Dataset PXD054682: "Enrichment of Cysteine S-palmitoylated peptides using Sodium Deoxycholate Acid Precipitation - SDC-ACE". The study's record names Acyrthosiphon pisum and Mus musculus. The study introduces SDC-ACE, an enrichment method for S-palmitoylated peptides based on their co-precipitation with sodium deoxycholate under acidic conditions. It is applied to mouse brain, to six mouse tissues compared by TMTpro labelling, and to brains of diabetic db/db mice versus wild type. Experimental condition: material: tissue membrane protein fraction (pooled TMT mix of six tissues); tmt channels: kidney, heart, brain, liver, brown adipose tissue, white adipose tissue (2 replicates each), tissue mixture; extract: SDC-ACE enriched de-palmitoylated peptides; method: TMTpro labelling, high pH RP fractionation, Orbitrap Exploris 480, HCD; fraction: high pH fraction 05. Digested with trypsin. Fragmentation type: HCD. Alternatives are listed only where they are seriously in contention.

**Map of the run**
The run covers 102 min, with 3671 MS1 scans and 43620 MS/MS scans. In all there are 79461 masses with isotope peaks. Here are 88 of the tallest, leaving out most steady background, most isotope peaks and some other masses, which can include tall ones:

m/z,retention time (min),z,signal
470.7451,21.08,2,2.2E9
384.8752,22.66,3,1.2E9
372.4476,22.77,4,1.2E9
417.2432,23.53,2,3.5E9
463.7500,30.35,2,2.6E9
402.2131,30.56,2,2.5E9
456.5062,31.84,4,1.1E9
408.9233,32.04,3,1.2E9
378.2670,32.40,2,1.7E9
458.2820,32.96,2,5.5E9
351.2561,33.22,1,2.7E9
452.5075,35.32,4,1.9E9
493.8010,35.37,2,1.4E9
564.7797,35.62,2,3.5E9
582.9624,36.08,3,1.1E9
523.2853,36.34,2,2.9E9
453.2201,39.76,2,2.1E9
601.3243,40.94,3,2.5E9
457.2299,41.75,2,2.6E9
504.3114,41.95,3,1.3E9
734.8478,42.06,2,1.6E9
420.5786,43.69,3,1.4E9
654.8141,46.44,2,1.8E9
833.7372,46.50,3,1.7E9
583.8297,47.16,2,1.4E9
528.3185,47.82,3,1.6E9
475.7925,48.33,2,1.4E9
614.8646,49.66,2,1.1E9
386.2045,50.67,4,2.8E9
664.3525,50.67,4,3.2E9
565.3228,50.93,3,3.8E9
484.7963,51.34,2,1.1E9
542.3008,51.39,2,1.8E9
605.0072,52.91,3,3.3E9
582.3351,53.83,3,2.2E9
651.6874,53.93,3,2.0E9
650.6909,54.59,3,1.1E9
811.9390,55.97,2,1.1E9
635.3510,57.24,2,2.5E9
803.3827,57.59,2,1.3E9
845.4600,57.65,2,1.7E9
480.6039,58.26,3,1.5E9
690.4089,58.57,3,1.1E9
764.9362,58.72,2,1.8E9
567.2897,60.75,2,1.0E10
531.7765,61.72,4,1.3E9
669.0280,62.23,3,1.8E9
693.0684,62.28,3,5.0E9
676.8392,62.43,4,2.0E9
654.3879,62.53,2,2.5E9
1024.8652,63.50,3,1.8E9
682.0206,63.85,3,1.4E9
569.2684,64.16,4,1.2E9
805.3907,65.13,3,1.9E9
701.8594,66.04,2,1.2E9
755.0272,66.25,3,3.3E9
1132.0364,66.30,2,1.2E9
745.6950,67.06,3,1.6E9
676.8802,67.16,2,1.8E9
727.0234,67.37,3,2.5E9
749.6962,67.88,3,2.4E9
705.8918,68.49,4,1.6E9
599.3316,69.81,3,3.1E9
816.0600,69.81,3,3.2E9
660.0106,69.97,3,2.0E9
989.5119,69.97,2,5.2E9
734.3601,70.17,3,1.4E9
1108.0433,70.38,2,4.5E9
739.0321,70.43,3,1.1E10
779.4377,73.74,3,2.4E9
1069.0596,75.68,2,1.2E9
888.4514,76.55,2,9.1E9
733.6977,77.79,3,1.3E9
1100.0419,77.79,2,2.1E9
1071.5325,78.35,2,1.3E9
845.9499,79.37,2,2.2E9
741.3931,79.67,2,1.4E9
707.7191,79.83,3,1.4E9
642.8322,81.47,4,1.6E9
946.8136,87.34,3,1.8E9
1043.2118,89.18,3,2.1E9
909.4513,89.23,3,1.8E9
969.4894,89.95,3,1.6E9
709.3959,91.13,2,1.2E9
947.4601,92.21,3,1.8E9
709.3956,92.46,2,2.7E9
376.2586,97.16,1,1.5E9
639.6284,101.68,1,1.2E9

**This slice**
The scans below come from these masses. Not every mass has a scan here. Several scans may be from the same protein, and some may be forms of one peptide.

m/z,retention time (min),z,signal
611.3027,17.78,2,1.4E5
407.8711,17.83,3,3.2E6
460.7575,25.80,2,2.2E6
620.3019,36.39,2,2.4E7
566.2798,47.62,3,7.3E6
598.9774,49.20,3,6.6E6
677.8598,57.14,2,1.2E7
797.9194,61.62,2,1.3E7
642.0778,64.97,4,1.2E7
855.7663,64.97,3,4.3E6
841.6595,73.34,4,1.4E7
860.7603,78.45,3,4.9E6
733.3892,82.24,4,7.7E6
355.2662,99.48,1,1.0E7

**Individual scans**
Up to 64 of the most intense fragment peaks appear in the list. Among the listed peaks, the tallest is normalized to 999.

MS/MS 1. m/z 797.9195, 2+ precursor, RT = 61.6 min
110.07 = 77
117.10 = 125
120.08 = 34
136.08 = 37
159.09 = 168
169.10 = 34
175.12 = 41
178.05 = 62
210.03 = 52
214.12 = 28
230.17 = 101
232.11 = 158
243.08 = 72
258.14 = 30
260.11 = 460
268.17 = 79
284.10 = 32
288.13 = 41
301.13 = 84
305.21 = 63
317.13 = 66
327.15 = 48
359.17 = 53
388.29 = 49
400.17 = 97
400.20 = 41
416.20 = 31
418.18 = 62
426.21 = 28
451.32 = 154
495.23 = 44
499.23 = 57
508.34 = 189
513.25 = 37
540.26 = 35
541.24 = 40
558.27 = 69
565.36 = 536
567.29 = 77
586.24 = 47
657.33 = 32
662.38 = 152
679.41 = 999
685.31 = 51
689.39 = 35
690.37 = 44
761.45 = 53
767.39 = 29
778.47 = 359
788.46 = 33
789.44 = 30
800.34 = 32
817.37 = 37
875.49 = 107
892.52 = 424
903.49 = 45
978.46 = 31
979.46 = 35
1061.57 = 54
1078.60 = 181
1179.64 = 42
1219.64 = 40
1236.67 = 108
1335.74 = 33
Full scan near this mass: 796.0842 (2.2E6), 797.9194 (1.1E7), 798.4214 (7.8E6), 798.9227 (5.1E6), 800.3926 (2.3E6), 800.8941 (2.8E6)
Assigned peaks: {"159.09": "W immonium", "214.12": "internal NV", "232.11": "a2", "258.14": "internal VGT", "260.11": "b2", "288.13": "internal TW", "301.13": "internal WN", "305.21": "whole tag", "317.13": "internal C[Carbamidomethyl]VG", "359.17": "b3", "400.20": "internal WNV", "416.20": "b4", "418.18": "internal C[Carbamidomethyl]VGT", "451.32": "y1", "499.23": "b5-H2O", "508.34": "y2", "565.36": "y3", "662.38": "y4-NH3", "679.41": "y4", "685.31": "b6-H2O", "761.45": "y5-NH3", "778.47": "y5", "800.34": "b7-NH3", "817.37": "b7", "875.49": "y6-NH3", "892.52": "y6", "1061.57": "y7-NH3", "1078.60": "y7", "1179.64": "y8", "1219.64": "y9-NH3", "1236.67": "y9", "1335.74": "y10"}
Likeliest peptide: VC[Carbamidomethyl]VGTWNVNGGK[TMTpro]
How sure: secure, 99%
Protein: Synaptojanin-1 (Synj1, Q8CHC4)

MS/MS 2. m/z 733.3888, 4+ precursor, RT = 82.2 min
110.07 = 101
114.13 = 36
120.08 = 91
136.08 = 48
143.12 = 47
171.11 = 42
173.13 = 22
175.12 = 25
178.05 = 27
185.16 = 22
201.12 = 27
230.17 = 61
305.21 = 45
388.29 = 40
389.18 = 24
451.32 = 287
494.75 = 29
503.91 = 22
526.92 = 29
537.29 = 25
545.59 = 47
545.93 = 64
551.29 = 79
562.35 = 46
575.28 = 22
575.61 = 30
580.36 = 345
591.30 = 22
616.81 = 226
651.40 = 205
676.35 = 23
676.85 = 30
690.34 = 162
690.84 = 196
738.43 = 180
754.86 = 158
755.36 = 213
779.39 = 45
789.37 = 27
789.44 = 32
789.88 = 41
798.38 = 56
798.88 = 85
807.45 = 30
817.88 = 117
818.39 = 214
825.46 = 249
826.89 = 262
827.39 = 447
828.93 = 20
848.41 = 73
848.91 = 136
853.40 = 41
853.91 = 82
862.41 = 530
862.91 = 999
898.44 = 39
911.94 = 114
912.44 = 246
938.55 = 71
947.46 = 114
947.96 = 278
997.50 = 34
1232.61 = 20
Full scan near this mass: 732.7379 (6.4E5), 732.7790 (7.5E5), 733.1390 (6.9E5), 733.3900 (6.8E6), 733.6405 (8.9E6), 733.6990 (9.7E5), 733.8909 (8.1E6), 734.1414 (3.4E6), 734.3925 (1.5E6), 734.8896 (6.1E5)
Assigned peaks: {"110.07": "H immonium", "120.08": "F immonium", "143.12": "internal AV-CO", "171.11": "internal AV", "173.13": "internal LS-CO", "201.12": "internal LS", "305.21": "whole tag", "451.32": "y1", "494.75": "b5^2", "551.29": "b6^2", "562.35": "y2-H2O", "575.28": "b12^3", "575.61": "b12^3 isotope", "580.36": "y2", "616.81": "b7^2", "651.40": "y3", "690.34": "b8^2", "690.84": "b8^2 isotope", "738.43": "y4", "754.86": "b9^2", "755.36": "b9^2 isotope", "789.37": "b10-H2O^2", "789.88": "b10-H2O^2 isotope", "798.38": "b10^2", "798.88": "b10^2 isotope", "807.45": "y5-H2O", "817.88": "b11-H2O^2", "818.39": "b11-H2O^2 isotope", "825.46": "y5", "826.89": "b11^2", "827.39": "b11^2 isotope", "853.40": "b12-H2O^2", "853.91": "b12-H2O^2 isotope", "862.41": "b12^2", "862.91": "b12^2 isotope", "911.94": "b13^2", "912.44": "b13^2 isotope", "938.55": "y6", "947.46": "b14^2", "1232.61": "b7"}
Likeliest peptide: HK[TMTpro]EEC[Carbamidomethyl]LMFESGAVAVLSSAEK[TMTpro]
How sure: secure, 99%
Protein: Synaptojanin-1 (Synj1, Q8CHC4)

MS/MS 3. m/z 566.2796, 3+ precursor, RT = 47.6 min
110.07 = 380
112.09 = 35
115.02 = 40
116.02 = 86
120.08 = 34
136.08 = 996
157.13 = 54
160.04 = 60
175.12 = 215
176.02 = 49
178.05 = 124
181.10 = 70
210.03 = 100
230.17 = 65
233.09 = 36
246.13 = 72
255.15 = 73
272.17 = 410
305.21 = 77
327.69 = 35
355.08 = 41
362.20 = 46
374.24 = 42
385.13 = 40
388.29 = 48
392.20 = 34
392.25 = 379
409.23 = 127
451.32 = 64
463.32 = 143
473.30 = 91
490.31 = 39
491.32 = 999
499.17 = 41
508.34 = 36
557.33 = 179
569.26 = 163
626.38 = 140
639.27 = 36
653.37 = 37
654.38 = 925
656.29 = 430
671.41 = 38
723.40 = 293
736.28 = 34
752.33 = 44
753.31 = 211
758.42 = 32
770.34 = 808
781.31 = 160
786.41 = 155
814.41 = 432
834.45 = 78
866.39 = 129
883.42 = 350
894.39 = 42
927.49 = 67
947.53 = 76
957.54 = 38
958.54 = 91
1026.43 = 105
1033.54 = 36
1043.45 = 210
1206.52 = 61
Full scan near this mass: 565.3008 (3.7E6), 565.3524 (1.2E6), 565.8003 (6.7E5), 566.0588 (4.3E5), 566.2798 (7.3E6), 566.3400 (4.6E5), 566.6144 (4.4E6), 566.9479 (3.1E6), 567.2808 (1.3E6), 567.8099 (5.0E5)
Assigned peaks: {"110.07": "H immonium", "112.09": "R-NH3 immonium", "136.08": "Y immonium", "175.12": "y1", "255.15": "y2-NH3", "272.17": "y2", "305.21": "whole tag", "385.13": "internal SC[Carbamidomethyl]H", "392.20": "y3-NH3", "392.25": "b1", "409.23": "y3", "463.32": "a2", "473.30": "b2-H2O", "491.32": "b2", "499.17": "internal NSC[Carbamidomethyl]H", "569.26": "y4", "626.38": "a3", "639.27": "y5-NH3", "654.38": "b3", "656.29": "y5", "752.33": "y6-H2O", "753.31": "y6-NH3", "770.34": "y6", "786.41": "a4", "814.41": "b4", "866.39": "y7-NH3", "883.42": "y7", "927.49": "b5", "1026.43": "y8-NH3", "1043.45": "y8", "1206.52": "y9"}
Likeliest peptide: [TMTpro]-SVYC[Carbamidomethyl]LNSC[Carbamidomethyl]HPR
How sure: secure, 99%
Protein: FAST kinase domain-containing protein 2, mitochondrial (Fastkd2, Q922E6)

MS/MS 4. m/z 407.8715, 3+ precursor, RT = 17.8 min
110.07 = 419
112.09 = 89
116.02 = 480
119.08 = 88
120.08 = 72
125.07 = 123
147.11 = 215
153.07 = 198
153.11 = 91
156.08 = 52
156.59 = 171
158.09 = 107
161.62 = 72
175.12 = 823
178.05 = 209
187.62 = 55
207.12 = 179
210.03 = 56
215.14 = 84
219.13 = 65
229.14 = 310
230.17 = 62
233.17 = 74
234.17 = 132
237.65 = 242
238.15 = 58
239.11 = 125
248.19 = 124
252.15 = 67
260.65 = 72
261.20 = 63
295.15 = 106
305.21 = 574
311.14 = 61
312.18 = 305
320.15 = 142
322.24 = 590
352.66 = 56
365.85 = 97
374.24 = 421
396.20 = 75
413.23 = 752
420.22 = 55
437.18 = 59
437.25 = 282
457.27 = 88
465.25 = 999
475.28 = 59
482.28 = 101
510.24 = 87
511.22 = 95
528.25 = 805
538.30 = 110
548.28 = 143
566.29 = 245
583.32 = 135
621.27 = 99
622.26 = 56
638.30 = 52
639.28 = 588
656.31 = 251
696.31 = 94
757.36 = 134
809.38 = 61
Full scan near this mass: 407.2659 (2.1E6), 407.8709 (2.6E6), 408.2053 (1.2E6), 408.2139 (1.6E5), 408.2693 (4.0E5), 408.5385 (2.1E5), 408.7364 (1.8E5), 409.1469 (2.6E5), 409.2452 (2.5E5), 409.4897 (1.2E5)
Assigned peaks: {"110.07": "H immonium", "112.09": "R-NH3 immonium", "156.59": "y2^2", "158.09": "y1-NH3", "175.12": "y1", "207.12": "y3^2", "239.11": "internal TH", "295.15": "y2-NH3", "305.21": "whole tag", "312.18": "y2", "320.15": "y5-NH3^2", "396.20": "y3-NH3", "413.23": "y3", "437.25": "a1", "465.25": "b1", "510.24": "y4-H2O", "511.22": "y4-NH3", "528.25": "y4", "538.30": "a2", "548.28": "b2-H2O", "566.29": "b2", "638.30": "y5-H2O", "639.28": "y5-NH3", "656.31": "y5", "757.36": "y6", "809.38": "b4"}
Likeliest peptide: [TMTpro]-C[Carbamidomethyl]TQDTHR
How sure: secure, 99%
Protein: Isoform HK1-SB of Hexokinase-1 (Hk1, P17710-2)

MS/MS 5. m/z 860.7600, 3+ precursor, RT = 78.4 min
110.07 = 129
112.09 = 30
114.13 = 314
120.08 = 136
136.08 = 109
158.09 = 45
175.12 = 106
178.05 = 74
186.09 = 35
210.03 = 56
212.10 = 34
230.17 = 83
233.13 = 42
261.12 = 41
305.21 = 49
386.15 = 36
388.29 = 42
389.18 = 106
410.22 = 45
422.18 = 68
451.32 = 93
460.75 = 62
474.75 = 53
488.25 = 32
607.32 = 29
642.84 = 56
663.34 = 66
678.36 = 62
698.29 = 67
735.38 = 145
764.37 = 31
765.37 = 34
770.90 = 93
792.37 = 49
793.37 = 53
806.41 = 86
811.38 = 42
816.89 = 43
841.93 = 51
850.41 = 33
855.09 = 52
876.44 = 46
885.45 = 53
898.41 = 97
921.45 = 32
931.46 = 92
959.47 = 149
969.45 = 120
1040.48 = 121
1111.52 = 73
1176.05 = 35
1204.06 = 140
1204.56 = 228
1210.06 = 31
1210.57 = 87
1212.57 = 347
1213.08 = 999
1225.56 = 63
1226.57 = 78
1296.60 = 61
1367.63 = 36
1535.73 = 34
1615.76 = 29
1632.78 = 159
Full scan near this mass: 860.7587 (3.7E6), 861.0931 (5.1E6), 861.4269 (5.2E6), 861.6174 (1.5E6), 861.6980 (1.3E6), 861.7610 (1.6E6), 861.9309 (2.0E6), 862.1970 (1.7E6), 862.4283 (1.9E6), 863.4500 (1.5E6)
Assigned peaks: {"112.09": "R-NH3 immonium", "120.08": "F immonium", "158.09": "y1-NH3", "175.12": "y1", "186.09": "internal AN", "305.21": "whole tag", "410.22": "b4^2", "422.18": "y3", "474.75": "b5^2", "607.32": "b8^2", "642.84": "b9^2", "663.34": "b3", "678.36": "b10^2", "698.29": "y5", "735.38": "b11^2", "770.90": "b12^2", "793.37": "y6-H2O", "806.41": "b13^2", "811.38": "y6", "816.89": "y16^2", "841.93": "b14^2", "855.09": "p-NH3^3", "876.44": "b15-H2O^2", "885.45": "b15^2", "898.41": "y7", "931.46": "b5-NH3", "959.47": "y18^2", "969.45": "y8", "1040.48": "y9", "1111.52": "y10", "1225.56": "y11", "1226.57": "y11 isotope", "1296.60": "y12", "1367.63": "y13", "1535.73": "y15", "1615.76": "y16-NH3", "1632.78": "y16"}
Likeliest peptide: [TMTpro]-GWDREPPAAANAAASLFEC[Carbamidomethyl]SR
How sure: secure, 99%
Protein: Spectrin beta chain (Sptbn4, Q8VIE5)

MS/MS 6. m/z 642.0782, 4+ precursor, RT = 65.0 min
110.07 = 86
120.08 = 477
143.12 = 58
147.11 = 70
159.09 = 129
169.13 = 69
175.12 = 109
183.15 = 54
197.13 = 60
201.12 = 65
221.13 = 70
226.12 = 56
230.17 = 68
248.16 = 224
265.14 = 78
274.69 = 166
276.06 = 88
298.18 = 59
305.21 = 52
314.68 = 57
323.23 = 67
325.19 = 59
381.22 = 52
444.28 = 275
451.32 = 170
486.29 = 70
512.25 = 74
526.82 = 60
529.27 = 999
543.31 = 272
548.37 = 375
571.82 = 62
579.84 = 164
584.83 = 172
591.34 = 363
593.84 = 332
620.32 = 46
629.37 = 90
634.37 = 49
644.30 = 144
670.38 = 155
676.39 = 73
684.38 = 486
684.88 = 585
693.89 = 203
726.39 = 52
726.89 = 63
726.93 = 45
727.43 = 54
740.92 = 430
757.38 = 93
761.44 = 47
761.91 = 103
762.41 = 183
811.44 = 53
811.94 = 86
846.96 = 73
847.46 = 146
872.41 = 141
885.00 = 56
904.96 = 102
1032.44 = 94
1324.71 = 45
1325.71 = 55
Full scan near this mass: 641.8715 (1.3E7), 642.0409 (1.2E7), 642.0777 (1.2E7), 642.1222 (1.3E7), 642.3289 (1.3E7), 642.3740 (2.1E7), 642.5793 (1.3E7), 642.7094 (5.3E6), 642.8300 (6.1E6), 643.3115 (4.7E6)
Assigned peaks: {"110.07": "H immonium", "120.08": "F immonium", "175.12": "y1", "201.12": "internal TV", "226.12": "internal PQ", "265.14": "y4^2", "276.06": "internal C[Carbamidomethyl]D", "305.21": "whole tag", "325.19": "internal PLN", "381.22": "b3^2", "486.29": "b5^2", "512.25": "y4-NH3", "529.27": "y4", "543.31": "b6^2", "584.83": "b7-H2O^2", "593.84": "b7^2", "634.37": "b8-H2O^2", "644.30": "y5", "684.88": "b9-H2O^2", "693.89": "b9^2", "757.38": "y6", "761.44": "b3", "872.41": "y7", "904.96": "b12^2", "1032.44": "y8"}
Likeliest peptide: [TMTpro]-RHYPLNTVTFC[Carbamidomethyl]DLDPQER
How sure: secure, 99%
Protein: Tensin-1 (Tns1, E9Q0S6)

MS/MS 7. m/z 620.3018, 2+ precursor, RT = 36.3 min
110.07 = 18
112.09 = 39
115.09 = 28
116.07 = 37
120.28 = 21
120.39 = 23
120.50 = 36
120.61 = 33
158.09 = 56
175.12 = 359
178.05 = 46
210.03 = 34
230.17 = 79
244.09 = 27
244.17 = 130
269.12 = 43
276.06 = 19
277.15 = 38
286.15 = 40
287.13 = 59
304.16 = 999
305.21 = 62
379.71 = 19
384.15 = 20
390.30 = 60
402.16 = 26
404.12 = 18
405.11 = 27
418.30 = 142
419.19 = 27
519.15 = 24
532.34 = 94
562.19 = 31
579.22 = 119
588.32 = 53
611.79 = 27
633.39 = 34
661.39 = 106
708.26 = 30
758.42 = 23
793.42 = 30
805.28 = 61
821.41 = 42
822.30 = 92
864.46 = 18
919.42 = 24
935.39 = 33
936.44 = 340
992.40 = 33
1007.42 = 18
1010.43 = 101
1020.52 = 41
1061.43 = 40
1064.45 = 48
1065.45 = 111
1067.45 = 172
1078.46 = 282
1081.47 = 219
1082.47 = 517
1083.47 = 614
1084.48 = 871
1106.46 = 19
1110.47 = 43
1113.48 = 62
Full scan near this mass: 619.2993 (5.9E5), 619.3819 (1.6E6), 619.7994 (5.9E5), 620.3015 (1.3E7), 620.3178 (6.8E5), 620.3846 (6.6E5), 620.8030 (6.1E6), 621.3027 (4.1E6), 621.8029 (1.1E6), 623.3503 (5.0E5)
Assigned peaks: {"112.09": "R-NH3 immonium", "158.09": "y1-NH3", "175.12": "y1", "286.15": "y2-H2O", "287.13": "y2-NH3", "304.16": "y2", "305.21": "whole tag", "390.30": "a1", "402.16": "y3-NH3", "404.12": "internal NEC[Carbamidomethyl]", "405.11": "internal EC[Carbamidomethyl]D", "418.30": "b1", "419.19": "y3", "519.15": "internal NEC[Carbamidomethyl]D", "532.34": "b2", "562.19": "y4-NH3", "579.22": "y4", "611.79": "p-NH3^2", "633.39": "a3", "661.39": "b3", "708.26": "y5", "793.42": "a4", "805.28": "y6-NH3", "821.41": "b4", "822.30": "y6", "919.42": "b5-NH3", "936.44": "b5"}
Likeliest peptide: [TMTpro]-INEC[Carbamidomethyl]DER
How sure: secure, 99%
Protein: FAST kinase domain-containing protein 2, mitochondrial (Fastkd2, Q922E6)

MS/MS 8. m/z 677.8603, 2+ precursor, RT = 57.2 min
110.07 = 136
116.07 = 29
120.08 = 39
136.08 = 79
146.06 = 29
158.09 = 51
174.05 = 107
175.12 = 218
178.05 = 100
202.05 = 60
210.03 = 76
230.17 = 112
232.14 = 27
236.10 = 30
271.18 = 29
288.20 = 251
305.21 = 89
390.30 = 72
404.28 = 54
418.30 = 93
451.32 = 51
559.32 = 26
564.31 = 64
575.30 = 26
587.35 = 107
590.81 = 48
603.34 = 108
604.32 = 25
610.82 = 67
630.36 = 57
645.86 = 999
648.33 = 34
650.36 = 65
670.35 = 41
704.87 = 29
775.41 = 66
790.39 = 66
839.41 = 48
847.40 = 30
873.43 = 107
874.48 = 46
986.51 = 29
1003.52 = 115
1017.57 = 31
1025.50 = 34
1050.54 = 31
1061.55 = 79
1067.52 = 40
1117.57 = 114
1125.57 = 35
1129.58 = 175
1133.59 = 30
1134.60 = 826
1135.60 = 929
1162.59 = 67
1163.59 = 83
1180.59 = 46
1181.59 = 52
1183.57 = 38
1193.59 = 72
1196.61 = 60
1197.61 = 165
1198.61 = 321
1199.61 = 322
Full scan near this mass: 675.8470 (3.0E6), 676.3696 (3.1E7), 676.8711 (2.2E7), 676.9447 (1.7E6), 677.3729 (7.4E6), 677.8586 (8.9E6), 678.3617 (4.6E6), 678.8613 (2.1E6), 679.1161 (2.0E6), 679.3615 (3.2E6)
Assigned peaks: {"158.09": "y1-NH3", "175.12": "y1", "271.18": "y2-NH3", "288.20": "y2", "305.21": "whole tag", "390.30": "a1", "418.30": "b1", "630.36": "y6", "645.86": "p-CH4SO^2", "775.41": "b5-CH4SO", "790.39": "y7", "839.41": "b5", "873.43": "y8-CH4SO", "874.48": "b6-CH4SO", "1003.52": "b7-CH4SO", "1067.52": "b7", "1162.59": "b8-H2O", "1163.59": "b8-H2O isotope", "1180.59": "b8", "1181.59": "b8 isotope"}
Likeliest peptide: [TMTpro]-LM[Oxidation]C[Carbamidomethyl]GGVEIR
How sure: probable, 90%
Protein: Synaptojanin-1 (Synj1, Q8CHC4)

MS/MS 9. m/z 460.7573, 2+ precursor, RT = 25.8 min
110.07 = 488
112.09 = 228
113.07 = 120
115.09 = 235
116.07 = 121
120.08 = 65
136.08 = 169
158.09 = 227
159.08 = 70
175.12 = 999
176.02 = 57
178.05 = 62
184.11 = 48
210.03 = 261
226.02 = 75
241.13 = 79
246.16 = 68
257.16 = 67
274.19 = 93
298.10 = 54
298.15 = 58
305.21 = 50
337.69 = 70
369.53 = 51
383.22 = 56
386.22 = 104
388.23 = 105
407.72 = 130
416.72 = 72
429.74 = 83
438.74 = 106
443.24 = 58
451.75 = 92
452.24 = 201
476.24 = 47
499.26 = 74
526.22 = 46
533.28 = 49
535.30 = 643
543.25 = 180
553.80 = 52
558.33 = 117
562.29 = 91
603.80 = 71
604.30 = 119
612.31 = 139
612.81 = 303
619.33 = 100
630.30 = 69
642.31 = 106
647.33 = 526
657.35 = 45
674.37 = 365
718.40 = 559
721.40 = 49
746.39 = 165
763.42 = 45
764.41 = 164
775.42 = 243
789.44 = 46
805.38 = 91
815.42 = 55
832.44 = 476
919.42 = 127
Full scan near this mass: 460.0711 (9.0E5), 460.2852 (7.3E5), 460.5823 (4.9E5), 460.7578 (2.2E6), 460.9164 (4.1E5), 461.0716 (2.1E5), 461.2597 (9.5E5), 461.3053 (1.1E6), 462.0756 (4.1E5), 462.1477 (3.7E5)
Assigned peaks: {"112.09": "R-NH3 immonium", "120.08": "F immonium", "158.09": "y1-NH3", "159.08": "internal GT", "175.12": "y1", "257.16": "y2-NH3", "274.19": "y2", "337.69": "y5-NH3^2", "386.22": "b4", "388.23": "y3", "416.72": "y7-NH3^2", "451.75": "p-H2O^2", "452.24": "p-NH3^2", "533.28": "b5", "535.30": "y4", "619.33": "a6", "630.30": "b6-NH3", "647.33": "b6", "674.37": "y5-NH3", "718.40": "a7", "746.39": "b7", "775.42": "y6-NH3", "832.44": "y7-NH3"}
Likeliest peptide: AGTRFNVR
How sure: probable, 95%
Protein: Synaptojanin-1 (Synj1, Q8CHC4)

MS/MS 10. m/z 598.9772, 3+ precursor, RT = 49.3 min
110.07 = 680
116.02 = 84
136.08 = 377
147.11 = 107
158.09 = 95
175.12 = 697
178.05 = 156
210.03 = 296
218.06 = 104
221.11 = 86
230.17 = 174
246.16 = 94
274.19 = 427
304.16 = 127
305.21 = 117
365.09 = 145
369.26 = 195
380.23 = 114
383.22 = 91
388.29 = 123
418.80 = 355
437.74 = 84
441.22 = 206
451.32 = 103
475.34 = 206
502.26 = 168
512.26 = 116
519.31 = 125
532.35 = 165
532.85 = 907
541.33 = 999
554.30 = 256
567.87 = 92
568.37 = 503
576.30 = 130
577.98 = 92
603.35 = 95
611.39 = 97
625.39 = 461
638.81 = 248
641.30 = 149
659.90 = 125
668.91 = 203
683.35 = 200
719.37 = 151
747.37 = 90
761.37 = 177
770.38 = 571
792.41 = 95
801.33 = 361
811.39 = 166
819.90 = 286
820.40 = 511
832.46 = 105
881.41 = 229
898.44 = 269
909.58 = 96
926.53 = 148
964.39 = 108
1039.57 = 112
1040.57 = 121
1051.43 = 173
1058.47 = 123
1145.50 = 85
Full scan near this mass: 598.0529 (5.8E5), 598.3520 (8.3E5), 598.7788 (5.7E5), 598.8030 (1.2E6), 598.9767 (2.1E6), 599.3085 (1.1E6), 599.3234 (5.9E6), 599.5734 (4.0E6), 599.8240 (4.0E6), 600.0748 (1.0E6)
Assigned peaks: {"158.09": "y1-NH3", "175.12": "y1", "274.19": "y2", "305.21": "whole tag", "380.23": "y6^2", "437.74": "y7^2", "502.26": "y8^2", "519.31": "b2", "603.35": "y5", "638.81": "y11^2", "761.37": "b11^2", "792.41": "b5"}
Likeliest peptide: [TMTpro]-VDASDEDRISEVR
How sure: secure, 99%
Protein: Synaptojanin-1 (Synj1, Q8CHC4)
Probable co-eluting peptide: [TMTpro]-K[TMTpro]VLDANSC[Carbamidomethyl]QSELHER [z=4] - y2 304.16, y3 441.22, y4 554.30, y5 683.35, y6 770.38, y7 898.44, y8 1058.47, y9 1145.50

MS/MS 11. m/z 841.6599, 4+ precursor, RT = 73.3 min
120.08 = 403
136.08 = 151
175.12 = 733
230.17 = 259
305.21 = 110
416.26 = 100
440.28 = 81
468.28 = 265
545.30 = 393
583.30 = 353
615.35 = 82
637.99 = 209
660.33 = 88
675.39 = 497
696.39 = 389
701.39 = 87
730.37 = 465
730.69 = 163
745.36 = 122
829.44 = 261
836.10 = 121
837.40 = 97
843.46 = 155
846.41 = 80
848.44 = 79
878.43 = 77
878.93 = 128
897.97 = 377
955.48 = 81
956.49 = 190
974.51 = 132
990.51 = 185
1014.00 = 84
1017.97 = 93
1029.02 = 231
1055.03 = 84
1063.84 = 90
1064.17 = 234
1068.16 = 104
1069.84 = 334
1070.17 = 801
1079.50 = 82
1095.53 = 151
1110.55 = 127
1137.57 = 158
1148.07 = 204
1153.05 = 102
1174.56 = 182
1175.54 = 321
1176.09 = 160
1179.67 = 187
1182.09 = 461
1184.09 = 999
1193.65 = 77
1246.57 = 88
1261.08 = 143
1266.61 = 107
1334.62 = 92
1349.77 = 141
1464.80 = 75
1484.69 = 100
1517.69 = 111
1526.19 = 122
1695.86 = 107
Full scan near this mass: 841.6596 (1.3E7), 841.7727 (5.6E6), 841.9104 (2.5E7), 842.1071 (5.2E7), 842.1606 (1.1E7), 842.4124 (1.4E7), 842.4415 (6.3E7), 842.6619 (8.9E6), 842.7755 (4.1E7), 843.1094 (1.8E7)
Assigned peaks: {"120.08": "F immonium", "136.08": "Y immonium", "175.12": "y1", "305.21": "whole tag", "440.28": "a1", "468.28": "b1", "583.30": "b2", "637.99": "y13^3", "696.39": "b3", "730.69": "y15^3", "745.36": "y6", "837.40": "p-NH3^4", "843.46": "b4", "846.41": "y7", "956.49": "y13^2", "1014.00": "y14^2", "1063.84": "b21^3", "1064.17": "b21^3 isotope", "1095.53": "y15^2", "1153.05": "y16^2", "1174.56": "b7", "1261.08": "y18^2", "1334.62": "y19^2"}
Likeliest peptide: [TMTpro]-YDLFSEDYDTSEK[TMTpro]C[Carbamidomethyl]RTPAWTDR
How sure: secure, 99%
Protein: Synaptojanin-1 (Synj1, Q8CHC4)
Probable co-eluting peptide: [TMTpro]-YFDVC[Carbamidomethyl]ADAVSK[TMTpro]DELQR [z=3] - y3 416.26, y4 545.30, b2 615.35, y5 660.33, b3 730.37, b4 829.44, b7 1175.54, y7 1179.67, b8 1246.57, y9 1349.77, y10 1464.80, y12 1695.86

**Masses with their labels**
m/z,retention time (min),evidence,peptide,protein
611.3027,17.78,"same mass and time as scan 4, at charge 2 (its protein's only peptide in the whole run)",[TMTpro]-C[Carbamidomethyl]TQDTHR,Hk1 (rests on one peptide)
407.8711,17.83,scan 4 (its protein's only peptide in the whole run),[TMTpro]-C[Carbamidomethyl]TQDTHR,Hk1 (rests on one peptide)
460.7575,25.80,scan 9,AGTRFNVR,Synj1
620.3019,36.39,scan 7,[TMTpro]-INEC[Carbamidomethyl]DER,Fastkd2
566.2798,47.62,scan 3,[TMTpro]-SVYC[Carbamidomethyl]LNSC[Carbamidomethyl]HPR,Fastkd2
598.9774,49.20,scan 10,[TMTpro]-VDASDEDRISEVR,Synj1
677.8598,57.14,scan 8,[TMTpro]-LM[Oxidation]C[Carbamidomethyl]GGVEIR,Synj1
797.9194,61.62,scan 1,VC[Carbamidomethyl]VGTWNVNGGK[TMTpro],Synj1
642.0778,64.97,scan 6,[TMTpro]-RHYPLNTVTFC[Carbamidomethyl]DLDPQER,Tns1
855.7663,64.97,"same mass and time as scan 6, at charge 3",[TMTpro]-RHYPLNTVTFC[Carbamidomethyl]DLDPQER,Tns1
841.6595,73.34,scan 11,[TMTpro]-YDLFSEDYDTSEK[TMTpro]C[Carbamidomethyl]RTPAWTDR,Synj1
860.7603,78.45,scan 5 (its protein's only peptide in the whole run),[TMTpro]-GWDREPPAAANAAASLFEC[Carbamidomethyl]SR,Sptbn4 (rests on one peptide)
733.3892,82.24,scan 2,HK[TMTpro]EEC[Carbamidomethyl]LMFESGAVAVLSSAEK[TMTpro],Synj1
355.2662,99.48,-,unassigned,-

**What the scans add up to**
- Scans 1, 2, 8, 9, 10 and 11: 6 peptides of Synaptojanin-1 (Synj1, Q8CHC4). These scans cover residues 26-46, 108-120, 182-190, 212-219, 535-546 and 786-807 of its 1574 residues.
- Scans 3 and 7: 2 peptides of FAST kinase domain-containing protein 2, mitochondrial (Fastkd2, Q922E6). These scans cover residues 248-254 and 625-635 of its 689 residues.